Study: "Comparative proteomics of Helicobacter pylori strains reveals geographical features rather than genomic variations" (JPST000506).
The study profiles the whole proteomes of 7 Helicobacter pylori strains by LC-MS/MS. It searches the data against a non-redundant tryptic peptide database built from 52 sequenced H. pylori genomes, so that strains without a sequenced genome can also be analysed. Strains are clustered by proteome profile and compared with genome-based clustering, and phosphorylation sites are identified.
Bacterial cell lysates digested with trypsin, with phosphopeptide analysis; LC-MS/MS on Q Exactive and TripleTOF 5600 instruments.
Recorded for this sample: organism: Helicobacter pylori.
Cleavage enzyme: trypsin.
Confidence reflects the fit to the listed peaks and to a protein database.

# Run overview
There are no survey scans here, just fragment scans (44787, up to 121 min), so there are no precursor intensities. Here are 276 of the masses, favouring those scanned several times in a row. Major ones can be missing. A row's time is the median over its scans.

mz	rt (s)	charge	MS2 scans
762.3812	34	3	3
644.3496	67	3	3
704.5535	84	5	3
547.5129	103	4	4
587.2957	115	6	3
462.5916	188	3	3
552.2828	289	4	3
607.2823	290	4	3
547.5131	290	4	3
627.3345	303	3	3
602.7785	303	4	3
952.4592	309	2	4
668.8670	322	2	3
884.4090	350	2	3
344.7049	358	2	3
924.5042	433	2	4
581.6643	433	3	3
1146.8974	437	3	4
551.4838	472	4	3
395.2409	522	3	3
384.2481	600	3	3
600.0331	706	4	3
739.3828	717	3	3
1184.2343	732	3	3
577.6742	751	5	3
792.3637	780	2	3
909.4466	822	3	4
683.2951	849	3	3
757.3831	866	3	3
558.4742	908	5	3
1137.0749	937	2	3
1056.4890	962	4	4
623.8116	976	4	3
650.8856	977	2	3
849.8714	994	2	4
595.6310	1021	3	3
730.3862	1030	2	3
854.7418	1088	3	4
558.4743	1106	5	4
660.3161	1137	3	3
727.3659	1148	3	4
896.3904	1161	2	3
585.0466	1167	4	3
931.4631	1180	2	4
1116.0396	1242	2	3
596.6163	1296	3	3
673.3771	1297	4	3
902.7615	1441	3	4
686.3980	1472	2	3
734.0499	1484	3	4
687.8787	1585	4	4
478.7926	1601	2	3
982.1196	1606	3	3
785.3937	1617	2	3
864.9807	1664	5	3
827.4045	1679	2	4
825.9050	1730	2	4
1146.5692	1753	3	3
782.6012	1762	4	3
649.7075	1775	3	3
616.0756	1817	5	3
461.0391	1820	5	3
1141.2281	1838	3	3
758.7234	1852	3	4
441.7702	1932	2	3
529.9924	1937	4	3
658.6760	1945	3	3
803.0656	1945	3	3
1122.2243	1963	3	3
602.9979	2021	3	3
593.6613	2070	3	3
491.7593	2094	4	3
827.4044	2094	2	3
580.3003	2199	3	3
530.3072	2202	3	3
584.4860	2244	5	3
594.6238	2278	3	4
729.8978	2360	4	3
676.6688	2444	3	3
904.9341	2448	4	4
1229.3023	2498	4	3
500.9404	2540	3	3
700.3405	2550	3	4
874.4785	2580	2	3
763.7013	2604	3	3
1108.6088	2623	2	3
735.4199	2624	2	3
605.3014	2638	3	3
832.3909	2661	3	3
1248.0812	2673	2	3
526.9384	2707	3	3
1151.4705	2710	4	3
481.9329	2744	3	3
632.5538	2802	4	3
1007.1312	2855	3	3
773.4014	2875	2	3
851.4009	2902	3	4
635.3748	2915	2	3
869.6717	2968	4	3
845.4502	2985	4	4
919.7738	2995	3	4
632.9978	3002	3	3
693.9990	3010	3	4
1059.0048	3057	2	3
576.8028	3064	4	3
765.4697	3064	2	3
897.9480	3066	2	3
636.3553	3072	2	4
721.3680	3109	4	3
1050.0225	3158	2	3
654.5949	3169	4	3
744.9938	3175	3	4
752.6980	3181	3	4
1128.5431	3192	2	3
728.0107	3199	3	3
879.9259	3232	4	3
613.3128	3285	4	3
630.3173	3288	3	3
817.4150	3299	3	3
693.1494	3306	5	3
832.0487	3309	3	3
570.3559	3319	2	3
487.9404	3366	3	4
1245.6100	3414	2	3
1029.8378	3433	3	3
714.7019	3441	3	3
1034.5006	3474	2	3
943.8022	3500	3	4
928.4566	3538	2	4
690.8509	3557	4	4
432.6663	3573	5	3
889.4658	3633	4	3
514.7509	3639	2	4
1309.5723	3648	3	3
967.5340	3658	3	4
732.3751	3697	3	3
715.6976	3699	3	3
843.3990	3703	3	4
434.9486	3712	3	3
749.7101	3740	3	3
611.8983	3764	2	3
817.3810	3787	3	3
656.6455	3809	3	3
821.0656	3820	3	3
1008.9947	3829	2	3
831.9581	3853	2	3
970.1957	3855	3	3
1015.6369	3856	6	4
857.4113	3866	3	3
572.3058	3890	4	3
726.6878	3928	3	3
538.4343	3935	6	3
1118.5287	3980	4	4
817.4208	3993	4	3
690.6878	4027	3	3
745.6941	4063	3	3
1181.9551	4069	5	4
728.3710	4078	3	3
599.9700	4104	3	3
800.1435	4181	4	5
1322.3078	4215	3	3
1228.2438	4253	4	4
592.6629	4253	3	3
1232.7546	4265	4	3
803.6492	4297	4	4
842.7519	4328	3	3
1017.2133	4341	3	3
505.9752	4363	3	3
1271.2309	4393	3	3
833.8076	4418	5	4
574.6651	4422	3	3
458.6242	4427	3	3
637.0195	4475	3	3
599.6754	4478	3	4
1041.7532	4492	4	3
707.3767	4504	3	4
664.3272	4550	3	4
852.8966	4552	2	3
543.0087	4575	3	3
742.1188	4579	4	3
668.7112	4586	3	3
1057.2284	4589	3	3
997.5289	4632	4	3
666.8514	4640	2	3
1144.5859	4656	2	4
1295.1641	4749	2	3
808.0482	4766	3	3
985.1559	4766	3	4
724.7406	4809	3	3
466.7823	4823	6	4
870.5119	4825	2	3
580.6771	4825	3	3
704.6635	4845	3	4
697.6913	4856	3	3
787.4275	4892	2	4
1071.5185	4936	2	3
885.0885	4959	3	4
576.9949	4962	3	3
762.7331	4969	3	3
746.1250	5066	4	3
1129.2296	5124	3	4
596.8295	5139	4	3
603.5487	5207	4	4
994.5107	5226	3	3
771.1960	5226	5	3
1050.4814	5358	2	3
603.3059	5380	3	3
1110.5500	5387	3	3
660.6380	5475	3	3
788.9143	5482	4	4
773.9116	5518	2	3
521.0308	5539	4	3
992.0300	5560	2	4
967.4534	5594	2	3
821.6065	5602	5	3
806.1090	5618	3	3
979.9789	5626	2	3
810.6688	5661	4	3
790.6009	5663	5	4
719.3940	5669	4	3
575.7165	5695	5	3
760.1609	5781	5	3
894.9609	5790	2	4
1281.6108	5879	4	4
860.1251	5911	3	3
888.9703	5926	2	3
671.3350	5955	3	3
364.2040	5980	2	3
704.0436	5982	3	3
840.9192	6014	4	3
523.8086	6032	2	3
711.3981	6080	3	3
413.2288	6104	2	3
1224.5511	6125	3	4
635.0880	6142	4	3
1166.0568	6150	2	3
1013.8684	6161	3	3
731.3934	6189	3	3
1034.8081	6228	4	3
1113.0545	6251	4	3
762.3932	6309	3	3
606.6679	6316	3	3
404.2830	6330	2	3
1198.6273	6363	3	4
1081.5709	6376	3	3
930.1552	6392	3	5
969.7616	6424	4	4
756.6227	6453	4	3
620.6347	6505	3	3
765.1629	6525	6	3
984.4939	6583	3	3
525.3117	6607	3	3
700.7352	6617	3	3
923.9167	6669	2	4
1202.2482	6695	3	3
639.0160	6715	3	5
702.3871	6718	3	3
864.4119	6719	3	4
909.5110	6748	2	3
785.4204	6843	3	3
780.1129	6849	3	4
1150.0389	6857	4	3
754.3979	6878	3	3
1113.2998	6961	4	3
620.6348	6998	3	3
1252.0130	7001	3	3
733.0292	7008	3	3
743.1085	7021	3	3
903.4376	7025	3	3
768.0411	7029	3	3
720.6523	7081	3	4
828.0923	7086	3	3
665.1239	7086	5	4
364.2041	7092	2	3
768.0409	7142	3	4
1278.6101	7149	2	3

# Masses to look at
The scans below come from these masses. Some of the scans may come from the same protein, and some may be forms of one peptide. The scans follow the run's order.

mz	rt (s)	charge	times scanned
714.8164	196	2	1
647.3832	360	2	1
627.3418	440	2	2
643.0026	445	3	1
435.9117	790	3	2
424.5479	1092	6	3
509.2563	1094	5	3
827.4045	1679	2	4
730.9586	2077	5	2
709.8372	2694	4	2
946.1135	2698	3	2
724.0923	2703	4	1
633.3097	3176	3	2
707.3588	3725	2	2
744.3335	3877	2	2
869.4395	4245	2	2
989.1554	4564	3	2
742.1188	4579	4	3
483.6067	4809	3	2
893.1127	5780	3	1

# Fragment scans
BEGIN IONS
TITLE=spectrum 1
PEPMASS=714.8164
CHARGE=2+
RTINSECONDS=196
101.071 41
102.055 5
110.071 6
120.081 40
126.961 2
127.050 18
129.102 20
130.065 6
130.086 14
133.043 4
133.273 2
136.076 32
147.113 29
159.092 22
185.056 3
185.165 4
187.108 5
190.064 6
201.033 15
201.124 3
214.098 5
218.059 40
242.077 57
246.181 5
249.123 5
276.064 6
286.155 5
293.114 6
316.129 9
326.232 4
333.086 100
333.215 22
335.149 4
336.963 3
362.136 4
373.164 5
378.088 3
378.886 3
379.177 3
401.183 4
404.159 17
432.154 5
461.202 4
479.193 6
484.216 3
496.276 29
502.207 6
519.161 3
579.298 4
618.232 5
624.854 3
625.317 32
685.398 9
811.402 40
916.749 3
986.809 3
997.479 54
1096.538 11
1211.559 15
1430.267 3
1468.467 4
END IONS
Peptide: GC[Carbamidomethyl]DVWWEYSVK [99%]
Annotated peaks:
* 102.055 = immonium E
* 129.102 = y1-H2O
* 130.086 = y1-NH3
* 133.043 = immonium C(cam)
* 136.076 = immonium Y
* 147.113 = y1
* 159.092 = immonium W
* 187.108 = int. SV
* 190.064 = a2
* 218.059 = b2
* 246.181 = y2
* 276.064 = int. C[Carbamidomethyl]D
* 286.155 = int. VW
* 293.114 = int. EY
* 316.129 = int. WE
* 333.086 = b3
* 333.215 = y3
* 373.164 = int. WW
* 401.183 = int. DVW
* 404.159 = a4
* 432.154 = b4
* 479.193 = int. WEY
* 496.276 = y4
* 502.207 = int. WWE
* 618.232 = b5
* 625.317 = y5
* 811.402 = y6
* 997.479 = y7
* 1096.538 = y8
* 1211.559 = y9

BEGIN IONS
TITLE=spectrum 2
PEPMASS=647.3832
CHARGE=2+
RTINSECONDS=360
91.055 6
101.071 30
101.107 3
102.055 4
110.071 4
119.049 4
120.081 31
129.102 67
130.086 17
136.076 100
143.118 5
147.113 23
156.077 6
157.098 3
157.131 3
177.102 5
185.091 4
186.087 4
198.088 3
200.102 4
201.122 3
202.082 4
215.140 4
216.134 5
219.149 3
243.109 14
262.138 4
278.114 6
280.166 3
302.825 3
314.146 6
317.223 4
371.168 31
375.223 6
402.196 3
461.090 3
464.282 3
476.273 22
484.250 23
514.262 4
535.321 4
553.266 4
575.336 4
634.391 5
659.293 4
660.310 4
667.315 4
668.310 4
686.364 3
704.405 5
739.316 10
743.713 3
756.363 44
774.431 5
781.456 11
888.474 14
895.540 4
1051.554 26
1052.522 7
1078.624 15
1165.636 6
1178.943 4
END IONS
Peptide: KSPSIFVAFGLK [99%]
Annotated peaks:
* 101.107 = a1
* 120.081 = immonium F
* 129.102 = y1-H2O
* 130.086 = y1-NH3
* 147.113 = y1
* 216.134 = b2
* 317.223 = y3
* 464.282 = y4
* 535.321 = y5
* 634.391 = y6
* 781.456 = y7
* 1078.624 = y10
* 1165.636 = y11

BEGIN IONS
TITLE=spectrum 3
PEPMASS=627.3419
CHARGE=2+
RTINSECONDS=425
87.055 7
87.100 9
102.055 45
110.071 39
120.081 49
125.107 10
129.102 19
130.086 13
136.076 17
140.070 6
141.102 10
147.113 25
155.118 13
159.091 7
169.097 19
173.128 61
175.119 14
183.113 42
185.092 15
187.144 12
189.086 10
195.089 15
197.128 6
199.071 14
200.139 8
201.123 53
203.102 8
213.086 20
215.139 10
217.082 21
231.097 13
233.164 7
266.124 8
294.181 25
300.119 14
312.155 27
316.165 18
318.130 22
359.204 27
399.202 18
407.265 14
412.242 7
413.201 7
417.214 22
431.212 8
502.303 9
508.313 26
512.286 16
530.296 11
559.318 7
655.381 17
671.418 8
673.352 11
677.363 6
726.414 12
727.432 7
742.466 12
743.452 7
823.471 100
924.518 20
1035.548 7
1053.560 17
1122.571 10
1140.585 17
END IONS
Peptide: LSETPAFTLFK [50%]; or ISETPAFTLFK [50%]
The sequence fits with Ile and with Leu.
Annotated peaks, assuming the first:
* 102.055 = immonium E
* 120.081 = immonium F
* 129.102 = y1-H2O
* 130.086 = y1-NH3
* 141.102 = int. PA-CO
* 147.113 = y1
* 169.097 = int. PA
* 173.128 = a2
* 183.113 = b2-H2O
* 187.144 = int. TL-CO
* 189.086 = int. SE-CO
* 197.128 = int. TL-H2O
* 199.071 = int. SE-H2O
* 201.123 = b2
* 203.102 = int. ET-CO
* 213.086 = int. ET-H2O
* 215.139 = int. TL
* 217.082 = int. SE
* 231.097 = int. ET
* 294.181 = y2
* 300.119 = int. SET-H2O
* 312.155 = b3-H2O
* 316.165 = int. PAF
* 318.130 = int. SET
* 407.265 = y3
* 412.242 = y7^2
* 413.201 = b4-H2O
* 417.214 = int. TPAF
* 431.212 = b4
* 508.313 = y4
* 530.296 = int. PAFTL
* 655.381 = y5
* 677.363 = int. PAFTLF
* 726.414 = y6
* 823.471 = y7
* 924.518 = y8
* 1035.548 = y9-H2O
* 1053.560 = y9
* 1140.585 = y10

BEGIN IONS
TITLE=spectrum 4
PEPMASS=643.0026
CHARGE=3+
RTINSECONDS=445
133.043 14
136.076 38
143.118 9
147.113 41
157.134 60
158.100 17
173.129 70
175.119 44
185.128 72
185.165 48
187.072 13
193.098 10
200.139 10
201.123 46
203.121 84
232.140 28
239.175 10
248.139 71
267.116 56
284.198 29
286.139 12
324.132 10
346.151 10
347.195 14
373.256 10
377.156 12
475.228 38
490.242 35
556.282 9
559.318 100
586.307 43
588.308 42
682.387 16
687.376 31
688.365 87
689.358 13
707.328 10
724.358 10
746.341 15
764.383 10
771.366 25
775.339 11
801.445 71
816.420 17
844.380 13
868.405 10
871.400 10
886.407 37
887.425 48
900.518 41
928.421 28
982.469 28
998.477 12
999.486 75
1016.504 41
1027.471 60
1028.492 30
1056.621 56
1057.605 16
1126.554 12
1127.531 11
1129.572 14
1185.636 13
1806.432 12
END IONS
Peptide: [Carbamidomethyl]-AFSLEHEGVVLEGEVVR [40%]; or AFSLEH[Carbamidomethyl]EGVVLEGEVVR [25%]
Localization is not certain.
Annotated peaks, assuming the first:
* 175.119 = y1
* 248.139 = a2
* 286.139 = int. EGV
* 324.132 = int. HEG
* 373.256 = y3
* 559.318 = y5
* 688.365 = y6
* 689.358 = y6 M+1
* 724.358 = b6-H2O
* 801.445 = y7
* 871.400 = b7
* 900.518 = y8
* 928.421 = b8
* 999.486 = a9
* 1027.471 = b9
* 1028.492 = b9 M+1
* 1056.621 = y10
* 1126.554 = b10
* 1185.636 = y11

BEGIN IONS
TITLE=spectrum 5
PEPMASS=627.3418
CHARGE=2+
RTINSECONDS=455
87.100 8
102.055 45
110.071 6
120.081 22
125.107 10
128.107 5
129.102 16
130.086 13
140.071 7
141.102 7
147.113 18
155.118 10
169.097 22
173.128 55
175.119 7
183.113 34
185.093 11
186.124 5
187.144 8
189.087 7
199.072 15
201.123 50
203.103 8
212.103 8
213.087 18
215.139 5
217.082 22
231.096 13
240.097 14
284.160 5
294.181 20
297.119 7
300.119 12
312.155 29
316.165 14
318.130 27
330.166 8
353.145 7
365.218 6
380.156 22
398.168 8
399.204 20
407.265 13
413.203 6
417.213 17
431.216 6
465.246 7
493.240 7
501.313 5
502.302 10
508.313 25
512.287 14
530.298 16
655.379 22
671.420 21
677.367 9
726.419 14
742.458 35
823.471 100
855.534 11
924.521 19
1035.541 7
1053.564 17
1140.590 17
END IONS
Peptide: LSETPAFTLFK [50%]; or ISETPAFTLFK [50%]
The sequence fits with Ile and with Leu.
Annotated peaks, assuming the first:
* 102.055 = immonium E
* 120.081 = immonium F
* 129.102 = y1-H2O
* 130.086 = y1-NH3
* 141.102 = int. PA-CO
* 147.113 = y1
* 169.097 = int. PA
* 173.128 = a2
* 183.113 = b2-H2O
* 187.144 = int. TL-CO
* 189.087 = int. SE-CO
* 199.072 = int. SE-H2O
* 201.123 = b2
* 203.103 = int. ET-CO
* 213.087 = int. ET-H2O
* 215.139 = int. TL
* 217.082 = int. SE
* 231.096 = int. ET
* 294.181 = y2
* 300.119 = int. SET-H2O
* 312.155 = b3-H2O
* 316.165 = int. PAF
* 318.130 = int. SET
* 330.166 = b3
* 407.265 = y3
* 413.203 = b4-H2O
* 417.213 = int. TPAF
* 431.216 = b4
* 508.313 = y4
* 530.298 = int. PAFTL
* 655.379 = y5
* 677.367 = int. PAFTLF
* 726.419 = y6
* 823.471 = y7
* 924.521 = y8
* 1053.564 = y9
* 1140.590 = y10

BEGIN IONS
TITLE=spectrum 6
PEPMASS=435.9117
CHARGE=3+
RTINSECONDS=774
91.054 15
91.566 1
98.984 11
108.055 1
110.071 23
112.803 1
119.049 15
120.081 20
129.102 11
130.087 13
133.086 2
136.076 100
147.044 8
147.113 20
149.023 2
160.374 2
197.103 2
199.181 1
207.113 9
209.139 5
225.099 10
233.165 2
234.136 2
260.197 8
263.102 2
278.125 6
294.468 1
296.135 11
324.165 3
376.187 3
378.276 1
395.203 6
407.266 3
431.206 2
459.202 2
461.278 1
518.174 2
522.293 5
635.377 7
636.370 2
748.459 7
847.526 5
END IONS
Peptide: YASHVLLDFLK [99%]
Annotated peaks:
* 110.071 = immonium H
* 120.081 = immonium F
* 129.102 = y1-H2O
* 130.087 = y1-NH3
* 136.076 = immonium Y
* 147.113 = y1
* 197.103 = int. SH-CO
* 207.113 = a2
* 225.099 = int. SH
* 260.197 = y2
* 263.102 = int. DF
* 278.125 = int. ASH-H2O
* 296.135 = int. ASH
* 324.165 = int. SHV
* 376.187 = int. LDF
* 395.203 = int. ASHV
* 407.266 = y3
* 431.206 = a4
* 459.202 = b4
* 522.293 = y4
* 635.377 = y5
* 636.370 = y5 M+1
* 748.459 = y6
* 847.526 = y7

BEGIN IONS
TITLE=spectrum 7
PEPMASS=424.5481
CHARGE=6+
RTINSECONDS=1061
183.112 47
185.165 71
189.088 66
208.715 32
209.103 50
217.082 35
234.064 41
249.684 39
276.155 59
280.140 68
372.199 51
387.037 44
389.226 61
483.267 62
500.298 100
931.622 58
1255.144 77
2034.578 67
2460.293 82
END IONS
Peptide: RTNKPC[Carbamidomethyl]FESEVLEHAAHLFEK [60%]
Annotated peaks:
* 276.155 = y2
* 280.140 = int. HAA
* 372.199 = b3
* 483.267 = b4-NH3
* 500.298 = b4

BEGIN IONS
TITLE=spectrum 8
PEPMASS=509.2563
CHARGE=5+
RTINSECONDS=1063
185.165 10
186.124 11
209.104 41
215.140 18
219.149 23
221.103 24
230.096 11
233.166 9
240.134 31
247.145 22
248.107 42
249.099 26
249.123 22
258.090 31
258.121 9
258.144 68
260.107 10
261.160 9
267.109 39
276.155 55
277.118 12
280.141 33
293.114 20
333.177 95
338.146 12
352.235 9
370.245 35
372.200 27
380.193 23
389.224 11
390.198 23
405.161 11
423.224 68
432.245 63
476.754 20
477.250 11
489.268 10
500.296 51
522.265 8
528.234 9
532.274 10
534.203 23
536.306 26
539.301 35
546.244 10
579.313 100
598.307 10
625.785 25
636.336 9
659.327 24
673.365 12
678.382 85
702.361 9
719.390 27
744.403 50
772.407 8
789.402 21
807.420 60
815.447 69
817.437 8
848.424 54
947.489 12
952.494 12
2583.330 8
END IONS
Peptide: RTNKPC[Carbamidomethyl]FESEVLEHAAHLFEK [90%]
Annotated peaks:
* 258.144 = y2-H2O
* 276.155 = y2
* 280.141 = int. HAA
* 338.146 = int. EHA
* 372.200 = b3
* 380.193 = int. LEH
* 390.198 = int. LFE
* 405.161 = int. PC[Carbamidomethyl]F
* 423.224 = y3
* 476.754 = y8^2
* 477.250 = y8^2 M+1
* 500.296 = b4
* 532.274 = y9-H2O^2
* 534.203 = int. PC[Carbamidomethyl]FE
* 536.306 = y4
* 673.365 = y5
* 744.403 = y6
* 815.447 = y7
* 952.494 = y8

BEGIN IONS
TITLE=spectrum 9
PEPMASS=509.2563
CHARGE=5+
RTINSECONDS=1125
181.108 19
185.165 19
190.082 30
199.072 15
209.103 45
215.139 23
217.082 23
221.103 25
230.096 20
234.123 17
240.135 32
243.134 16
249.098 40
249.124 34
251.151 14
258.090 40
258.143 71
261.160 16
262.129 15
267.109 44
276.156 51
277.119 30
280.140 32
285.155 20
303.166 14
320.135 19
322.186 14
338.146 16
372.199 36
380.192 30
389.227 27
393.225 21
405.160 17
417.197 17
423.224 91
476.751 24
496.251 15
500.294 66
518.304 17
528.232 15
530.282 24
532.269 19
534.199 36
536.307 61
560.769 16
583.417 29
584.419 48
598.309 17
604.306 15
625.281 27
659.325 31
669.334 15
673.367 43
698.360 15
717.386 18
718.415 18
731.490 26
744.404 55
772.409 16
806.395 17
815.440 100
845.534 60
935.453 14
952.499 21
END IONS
The same precursor as scan 8. Recurring here: that scan's y2, y3, y4, y5, y6, y7, y8 and y8^2.
Peptide: RTNKPC[Carbamidomethyl]FESEVLEHAAHLFEK [99%]
Annotated peaks:
* 258.143 = y2-H2O
* 276.156 = y2
* 280.140 = int. HAA
* 320.135 = int. EHA-H2O
* 322.186 = int. AHL
* 338.146 = int. EHA
* 372.199 = b3
* 380.192 = int. LEH
* 393.225 = int. AAHL
* 405.160 = int. PC[Carbamidomethyl]F
* 417.197 = int. HAAH
* 423.224 = y3
* 476.751 = y8^2
* 500.294 = b4
* 518.304 = y4-H2O
* 532.269 = y9-H2O^2
* 534.199 = int. PC[Carbamidomethyl]FE
* 536.307 = y4
* 560.769 = b9^2
* 625.281 = b10^2
* 673.367 = y5
* 744.404 = y6
* 815.440 = y7
* 935.453 = b16^2
* 952.499 = y8

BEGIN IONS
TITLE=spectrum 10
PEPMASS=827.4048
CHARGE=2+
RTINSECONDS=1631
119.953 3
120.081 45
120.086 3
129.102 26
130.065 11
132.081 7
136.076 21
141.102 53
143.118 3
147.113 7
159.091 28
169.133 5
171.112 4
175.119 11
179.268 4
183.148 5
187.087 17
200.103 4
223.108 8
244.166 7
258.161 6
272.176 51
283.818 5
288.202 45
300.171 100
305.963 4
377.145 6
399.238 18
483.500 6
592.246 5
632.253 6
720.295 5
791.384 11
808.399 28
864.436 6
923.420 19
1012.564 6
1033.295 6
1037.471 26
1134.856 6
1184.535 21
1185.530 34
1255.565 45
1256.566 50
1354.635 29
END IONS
Peptide: LWVAFNDYQNDLR [99%]
Annotated peaks:
* 120.081 = immonium F
* 136.076 = immonium Y
* 143.118 = int. VA-CO
* 159.091 = immonium W
* 171.112 = int. VA
* 175.119 = y1
* 272.176 = a2
* 288.202 = y2
* 300.171 = b2
* 377.145 = int. FND
* 399.238 = b3
* 808.399 = y6
* 923.420 = y7
* 1037.471 = y8
* 1184.535 = y9
* 1255.565 = y10
* 1256.566 = y10 M+1
* 1354.635 = y11

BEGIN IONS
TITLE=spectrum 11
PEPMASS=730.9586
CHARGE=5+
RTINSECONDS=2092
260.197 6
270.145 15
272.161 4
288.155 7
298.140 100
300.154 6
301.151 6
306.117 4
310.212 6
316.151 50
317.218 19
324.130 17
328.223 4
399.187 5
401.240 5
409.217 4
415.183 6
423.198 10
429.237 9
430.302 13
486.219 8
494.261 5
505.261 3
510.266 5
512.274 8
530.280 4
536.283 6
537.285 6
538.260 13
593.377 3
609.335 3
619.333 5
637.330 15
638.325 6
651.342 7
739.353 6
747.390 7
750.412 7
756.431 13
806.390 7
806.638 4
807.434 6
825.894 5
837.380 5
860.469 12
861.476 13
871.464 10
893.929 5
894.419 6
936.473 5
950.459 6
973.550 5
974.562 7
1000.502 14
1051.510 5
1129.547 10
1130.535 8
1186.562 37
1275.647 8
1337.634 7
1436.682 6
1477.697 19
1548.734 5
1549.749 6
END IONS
Peptide: DSLITLGEHVGLEDGTGAVHTAPGHGEEDYYLGLK [90%]
Annotated peaks:
* 260.197 = y2
* 270.145 = int. TAP
* 272.161 = int. TLG
* 288.155 = a3
* 298.140 = b3-H2O
* 300.154 = int. LGE
* 306.117 = int. GEH-H2O
* 310.212 = int. LIT-H2O
* 316.151 = b3
* 317.218 = y3
* 324.130 = int. GEH
* 328.223 = int. LIT
* 401.240 = a4
* 409.217 = int. AVHT
* 415.183 = int. GLED
* 423.198 = int. GEHV
* 429.237 = b4
* 430.302 = y4
* 512.274 = b5-H2O
* 530.280 = b5
* 593.377 = y5
* 609.335 = b12-H2O^2
* 739.353 = y13^2
* 756.431 = y6
* 871.464 = y7
* 893.929 = y16^2
* 894.419 = y16^2 M+1
* 1000.502 = y8
* 1129.547 = y9
* 1130.535 = y9 M+1
* 1186.562 = y10
* 1477.697 = y13
* 1548.734 = y14
* 1549.749 = y14 M+1

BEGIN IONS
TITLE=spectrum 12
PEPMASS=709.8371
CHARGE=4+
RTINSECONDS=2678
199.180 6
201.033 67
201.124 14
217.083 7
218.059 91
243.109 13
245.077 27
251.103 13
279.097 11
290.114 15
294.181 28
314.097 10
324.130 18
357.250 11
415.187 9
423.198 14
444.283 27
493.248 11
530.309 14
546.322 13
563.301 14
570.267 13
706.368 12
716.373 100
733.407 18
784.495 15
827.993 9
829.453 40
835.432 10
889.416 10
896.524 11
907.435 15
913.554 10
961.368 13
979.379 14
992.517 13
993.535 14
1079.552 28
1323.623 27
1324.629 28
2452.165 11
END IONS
Peptide: GC[Carbamidomethyl]YDEGIIHNQLLDESYLGEHVFK [90%]
Annotated peaks:
* 217.083 = int. ES
* 218.059 = b2
* 243.109 = int. NQ
* 245.077 = int. DE
* 251.103 = int. SY
* 279.097 = int. YD
* 294.181 = y2
* 324.130 = int. GEH
* 415.187 = int. DEGI
* 423.198 = int. GEHV
* 493.248 = int. IHNQ
* 530.309 = y4
* 716.373 = y6
* 829.453 = y7
* 992.517 = y8
* 993.535 = y8 M+1
* 1079.552 = y9
* 1323.623 = y11
* 1324.629 = y11 M+1

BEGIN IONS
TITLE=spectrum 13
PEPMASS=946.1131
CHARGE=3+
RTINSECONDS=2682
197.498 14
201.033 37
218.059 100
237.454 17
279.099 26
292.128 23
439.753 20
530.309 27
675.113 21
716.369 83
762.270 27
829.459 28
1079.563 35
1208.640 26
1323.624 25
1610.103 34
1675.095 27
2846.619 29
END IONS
The same neutral mass as scan 12, at another charge and at about the same time. Shared peaks include scan 12's b2, y4, y6, y7, y9 and y11.
Peptide: GC[Carbamidomethyl]YDEGIIHNQLLDESYLGEHVFK [90%]
Annotated peaks:
* 218.059 = b2
* 279.099 = int. YD
* 530.309 = y4
* 716.369 = y6
* 829.459 = y7
* 1079.563 = y9
* 1323.624 = y11

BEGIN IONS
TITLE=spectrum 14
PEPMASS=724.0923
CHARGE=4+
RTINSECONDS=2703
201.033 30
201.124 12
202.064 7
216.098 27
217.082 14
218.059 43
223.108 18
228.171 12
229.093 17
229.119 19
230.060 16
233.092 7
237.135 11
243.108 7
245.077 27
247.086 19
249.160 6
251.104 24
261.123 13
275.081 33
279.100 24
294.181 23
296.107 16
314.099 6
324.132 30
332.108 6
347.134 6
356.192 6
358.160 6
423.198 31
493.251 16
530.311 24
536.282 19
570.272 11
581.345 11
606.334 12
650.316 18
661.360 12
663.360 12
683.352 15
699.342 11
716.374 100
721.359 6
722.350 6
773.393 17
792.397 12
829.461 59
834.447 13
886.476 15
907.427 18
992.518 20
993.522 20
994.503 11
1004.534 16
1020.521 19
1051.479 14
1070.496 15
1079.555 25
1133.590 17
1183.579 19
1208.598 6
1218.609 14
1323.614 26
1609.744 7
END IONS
Peptide: GC[Carbamidomethyl]YDEGIIH[Carbamidomethyl]NQLLDESYLGEHVFK [25%]; or [Carbamidomethyl]-GC[Carbamidomethyl]YDEGIIHNQLLDESYLGEHVFK [5%]
Localization is not certain.
Annotated peaks, assuming the first:
* 218.059 = b2
* 294.181 = y2
* 314.099 = int. DES-H2O
* 324.132 = int. GEH
* 332.108 = int. DES
* 356.192 = int. NQL
* 358.160 = int. LDE
* 423.198 = int. GEHV
* 530.311 = y4
* 699.342 = y6-NH3
* 716.374 = y6
* 829.461 = y7
* 992.518 = y8
* 993.522 = y8 M+1
* 1079.555 = y9
* 1208.598 = y10
* 1323.614 = y11

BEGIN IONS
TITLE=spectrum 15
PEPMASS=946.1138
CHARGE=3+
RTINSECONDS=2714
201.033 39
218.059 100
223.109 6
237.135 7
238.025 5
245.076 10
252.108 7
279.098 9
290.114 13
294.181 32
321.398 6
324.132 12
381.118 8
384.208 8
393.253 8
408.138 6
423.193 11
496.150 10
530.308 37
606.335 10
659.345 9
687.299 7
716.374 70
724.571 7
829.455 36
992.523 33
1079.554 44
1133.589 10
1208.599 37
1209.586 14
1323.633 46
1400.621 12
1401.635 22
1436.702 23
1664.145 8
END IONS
Same neutral mass as scan 12, at another charge. The peaks in common include that scan's b2, y2, y4, y6, y7, y8, y9 and y11.
Peptide: GC[Carbamidomethyl]YDEGIIHNQLLDESYLGEHVFK [99%]
Annotated peaks:
* 218.059 = b2
* 237.135 = int. HV
* 245.076 = int. DE
* 252.108 = int. HN
* 279.098 = int. YD
* 294.181 = y2
* 324.132 = int. GEH
* 381.118 = b3
* 384.208 = int. HVF
* 393.253 = y3
* 408.138 = int. YDE
* 423.193 = int. GEHV
* 496.150 = b4
* 530.308 = y4
* 659.345 = y5
* 716.374 = y6
* 829.455 = y7
* 992.523 = y8
* 1079.554 = y9
* 1208.599 = y10
* 1209.586 = y10 M+1
* 1323.633 = y11
* 1400.621 = b12
* 1436.702 = y12

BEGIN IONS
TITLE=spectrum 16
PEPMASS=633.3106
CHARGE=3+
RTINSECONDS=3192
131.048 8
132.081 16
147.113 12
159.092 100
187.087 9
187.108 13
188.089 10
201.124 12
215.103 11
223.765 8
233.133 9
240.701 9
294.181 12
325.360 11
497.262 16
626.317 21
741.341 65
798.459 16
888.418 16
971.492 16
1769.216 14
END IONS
Peptide: VM[Oxidation]HILDVWFDSGSTFK [90%]
Annotated peaks:
* 147.113 = y1
* 159.092 = immonium W
* 187.108 = int. DV-CO
* 215.103 = int. DV
* 294.181 = y2
* 497.262 = b4
* 626.317 = y6
* 741.341 = y7
* 888.418 = y8

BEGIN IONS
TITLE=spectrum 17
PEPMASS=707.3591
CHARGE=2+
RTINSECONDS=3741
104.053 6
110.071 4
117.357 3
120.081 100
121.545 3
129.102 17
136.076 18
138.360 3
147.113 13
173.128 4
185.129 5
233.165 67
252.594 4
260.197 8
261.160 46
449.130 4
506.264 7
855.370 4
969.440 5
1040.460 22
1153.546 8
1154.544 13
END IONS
Peptide: FLLANFSDMDLK [99%]
Annotated peaks:
* 104.053 = immonium M
* 120.081 = immonium F
* 129.102 = y1-H2O
* 147.113 = y1
* 185.129 = int. LA
* 233.165 = a2
* 260.197 = y2
* 261.160 = b2
* 449.130 = int. SDMD
* 506.264 = y4
* 855.370 = y7
* 969.440 = y8
* 1040.460 = y9
* 1153.546 = y10
* 1154.544 = b10

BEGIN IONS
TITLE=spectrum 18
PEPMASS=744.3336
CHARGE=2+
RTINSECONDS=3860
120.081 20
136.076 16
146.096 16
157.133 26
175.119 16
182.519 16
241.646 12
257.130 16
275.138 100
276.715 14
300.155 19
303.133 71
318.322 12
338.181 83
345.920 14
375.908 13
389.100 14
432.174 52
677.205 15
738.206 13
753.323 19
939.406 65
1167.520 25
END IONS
Peptide: no peptide assigned

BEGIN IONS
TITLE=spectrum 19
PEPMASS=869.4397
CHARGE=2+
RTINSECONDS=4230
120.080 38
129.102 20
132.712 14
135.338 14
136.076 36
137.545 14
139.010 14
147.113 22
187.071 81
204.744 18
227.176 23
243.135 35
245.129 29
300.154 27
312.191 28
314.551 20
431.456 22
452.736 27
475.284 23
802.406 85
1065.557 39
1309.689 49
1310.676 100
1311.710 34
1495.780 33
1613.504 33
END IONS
Peptide: GELEPFLNFESLSQK [90%]
Annotated peaks:
* 120.080 = immonium F
* 129.102 = y1-H2O
* 147.113 = y1
* 187.071 = b2
* 300.154 = b3
* 475.284 = y4
* 1065.557 = y9
* 1309.689 = y11

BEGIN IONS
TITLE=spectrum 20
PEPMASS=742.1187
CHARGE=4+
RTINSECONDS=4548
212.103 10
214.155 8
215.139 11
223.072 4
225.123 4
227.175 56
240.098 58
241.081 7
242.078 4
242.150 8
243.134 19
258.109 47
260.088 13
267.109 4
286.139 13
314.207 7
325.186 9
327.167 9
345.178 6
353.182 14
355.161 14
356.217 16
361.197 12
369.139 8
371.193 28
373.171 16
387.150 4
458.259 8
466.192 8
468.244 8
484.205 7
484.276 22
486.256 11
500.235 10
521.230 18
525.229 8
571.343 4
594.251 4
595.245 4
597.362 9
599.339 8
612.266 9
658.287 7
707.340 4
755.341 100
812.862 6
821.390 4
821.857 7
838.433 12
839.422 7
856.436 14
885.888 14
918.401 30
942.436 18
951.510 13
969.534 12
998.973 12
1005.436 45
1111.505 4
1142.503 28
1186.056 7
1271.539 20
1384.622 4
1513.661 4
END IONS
Peptide: IIEQLGDSLLLEQEIEHSYPHC[Carbamidomethyl]WR [99%]
Annotated peaks:
* 214.155 = int. QL-CO
* 215.139 = int. IE-CO
* 225.123 = int. IE-H2O
* 227.175 = b2
* 240.098 = int. EQ-H2O
* 242.078 = int. GDS-H2O
* 242.150 = int. QL
* 243.134 = int. IE
* 258.109 = int. EQ
* 260.088 = int. GDS
* 267.109 = int. EH
* 286.139 = int. LGD
* 314.207 = int. SLL
* 353.182 = int. IEQ-H2O
* 356.217 = b3
* 361.197 = y2
* 369.139 = int. EQE-H2O
* 371.193 = int. IEQ
* 373.171 = int. LGDS
* 387.150 = int. EQE
* 484.276 = b4
* 500.235 = int. LEQE
* 521.230 = y3
* 597.362 = b5
* 658.287 = y4
* 755.341 = y5
* 812.862 = y12-NH3^2
* 838.433 = b8-H2O
* 839.422 = b8-NH3
* 856.436 = b8
* 885.888 = y13^2
* 918.401 = y6
* 942.436 = y14^2
* 951.510 = b9-H2O
* 969.534 = b9
* 998.973 = y15^2
* 1005.436 = y7
* 1142.503 = y8
* 1271.539 = y9
* 1384.622 = y10
* 1513.661 = y11

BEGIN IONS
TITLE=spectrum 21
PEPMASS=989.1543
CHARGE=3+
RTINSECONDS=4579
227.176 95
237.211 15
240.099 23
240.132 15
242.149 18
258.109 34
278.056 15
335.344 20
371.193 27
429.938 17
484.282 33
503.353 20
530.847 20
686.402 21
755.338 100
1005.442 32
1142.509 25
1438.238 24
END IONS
Same neutral mass as scan 20, at another charge. Shared peaks include scan 20's b2, b4, y5, y7 and y8.
Peptide: IIEQLGDSLLLEQEIEHSYPHC[Carbamidomethyl]WR [60%]
Annotated peaks:
* 227.176 = b2
* 240.099 = int. EQ-H2O
* 242.149 = int. QL
* 258.109 = int. EQ
* 371.193 = int. IEQ
* 484.282 = b4
* 755.338 = y5
* 1005.442 = y7
* 1142.509 = y8

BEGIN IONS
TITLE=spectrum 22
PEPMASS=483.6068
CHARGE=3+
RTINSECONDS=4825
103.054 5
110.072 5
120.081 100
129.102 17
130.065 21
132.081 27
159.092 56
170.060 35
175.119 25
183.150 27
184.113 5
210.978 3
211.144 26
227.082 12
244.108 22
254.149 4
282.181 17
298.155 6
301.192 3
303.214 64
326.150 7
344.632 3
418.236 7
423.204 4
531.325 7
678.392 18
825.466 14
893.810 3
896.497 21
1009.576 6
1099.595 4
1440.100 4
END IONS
Peptide: WGVPLAFFIDKR [99%]
Annotated peaks:
* 120.081 = immonium F
* 159.092 = immonium W
* 175.119 = y1
* 183.150 = int. PL-CO
* 211.144 = int. PL
* 244.108 = b2
* 254.149 = int. GVP
* 282.181 = int. PLA
* 303.214 = y2
* 418.236 = y3
* 531.325 = y4
* 678.392 = y5
* 825.466 = y6
* 896.497 = y7
* 1009.576 = y8

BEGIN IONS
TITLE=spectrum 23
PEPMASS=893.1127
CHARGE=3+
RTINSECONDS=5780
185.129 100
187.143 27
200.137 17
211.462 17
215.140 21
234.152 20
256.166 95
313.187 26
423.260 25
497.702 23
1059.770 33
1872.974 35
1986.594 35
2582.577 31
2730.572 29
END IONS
Peptide: LAALGVVDSEITHEFNSNDLEYLK [60%]
Annotated peaks:
* 185.129 = b2
* 187.143 = int. IT-CO
* 215.140 = int. IT
* 256.166 = b3
* 313.187 = int. AALG
* 423.260 = y3

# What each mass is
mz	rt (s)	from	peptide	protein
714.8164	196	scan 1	GC[Carbamidomethyl]DVWWEYSVK	ileS
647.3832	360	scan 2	KSPSIFVAFGLK	ileS
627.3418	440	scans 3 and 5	LSETPAFTLFK (I or L uncertain)	ileS
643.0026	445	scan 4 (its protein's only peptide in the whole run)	[Carbamidomethyl]-AFSLEHEGVVLEGEVVR (only a guess)	DUF177 domain-containing protein (A0ABD7CBK0), if the peptide is right (rests on one peptide)
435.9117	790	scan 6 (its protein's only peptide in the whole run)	YASHVLLDFLK	Nucleoside 5-triphosphatase RdgB (DHAPTP, dITP,XTP-specific) (A0A0D3RKX8) (rests on one peptide)
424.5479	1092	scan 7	RTNKPC[Carbamidomethyl]FESEVLEHAAHLFEK (uncertain)	a variant or close relative of ileS, if the peptide is right
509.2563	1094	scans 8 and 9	RTNKPC[Carbamidomethyl]FESEVLEHAAHLFEK	a variant or close relative of ileS
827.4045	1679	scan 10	LWVAFNDYQNDLR	ileS
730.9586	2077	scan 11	DSLITLGEHVGLEDGTGAVHTAPGHGEEDYYLGLK	a variant or close relative of ileS
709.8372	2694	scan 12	GC[Carbamidomethyl]YDEGIIHNQLLDESYLGEHVFK	ileS
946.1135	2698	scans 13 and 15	GC[Carbamidomethyl]YDEGIIHNQLLDESYLGEHVFK	ileS
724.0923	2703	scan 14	GC[Carbamidomethyl]YDEGIIH[Carbamidomethyl]NQLLDESYLGEHVFK (only a guess)	ileS, if the peptide is right
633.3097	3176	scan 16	VM[Oxidation]HILDVWFDSGSTFK	a variant or close relative of ileS
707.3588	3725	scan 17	FLLANFSDMDLK	ileS
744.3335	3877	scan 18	unlabelled	-
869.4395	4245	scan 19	GELEPFLNFESLSQK	nnrE
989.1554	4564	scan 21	IIEQLGDSLLLEQEIEHSYPHC[Carbamidomethyl]WR (uncertain)	ileS, if the peptide is right
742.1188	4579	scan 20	IIEQLGDSLLLEQEIEHSYPHC[Carbamidomethyl]WR	ileS
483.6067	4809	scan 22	WGVPLAFFIDKR	ileS
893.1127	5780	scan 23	LAALGVVDSEITHEFNSNDLEYLK (uncertain)	a variant or close relative of ileS, if the peptide is right

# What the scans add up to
- Scans 1, 2, 3, 5, 8, 9, 10, 11, 12, 13, 15, 16, 17, 20 and 22: 11 peptides of Isoleucine--tRNA ligase (ileS, P56456) or of its close relatives. Scans 7, 14, 21 and 23 may belong here too.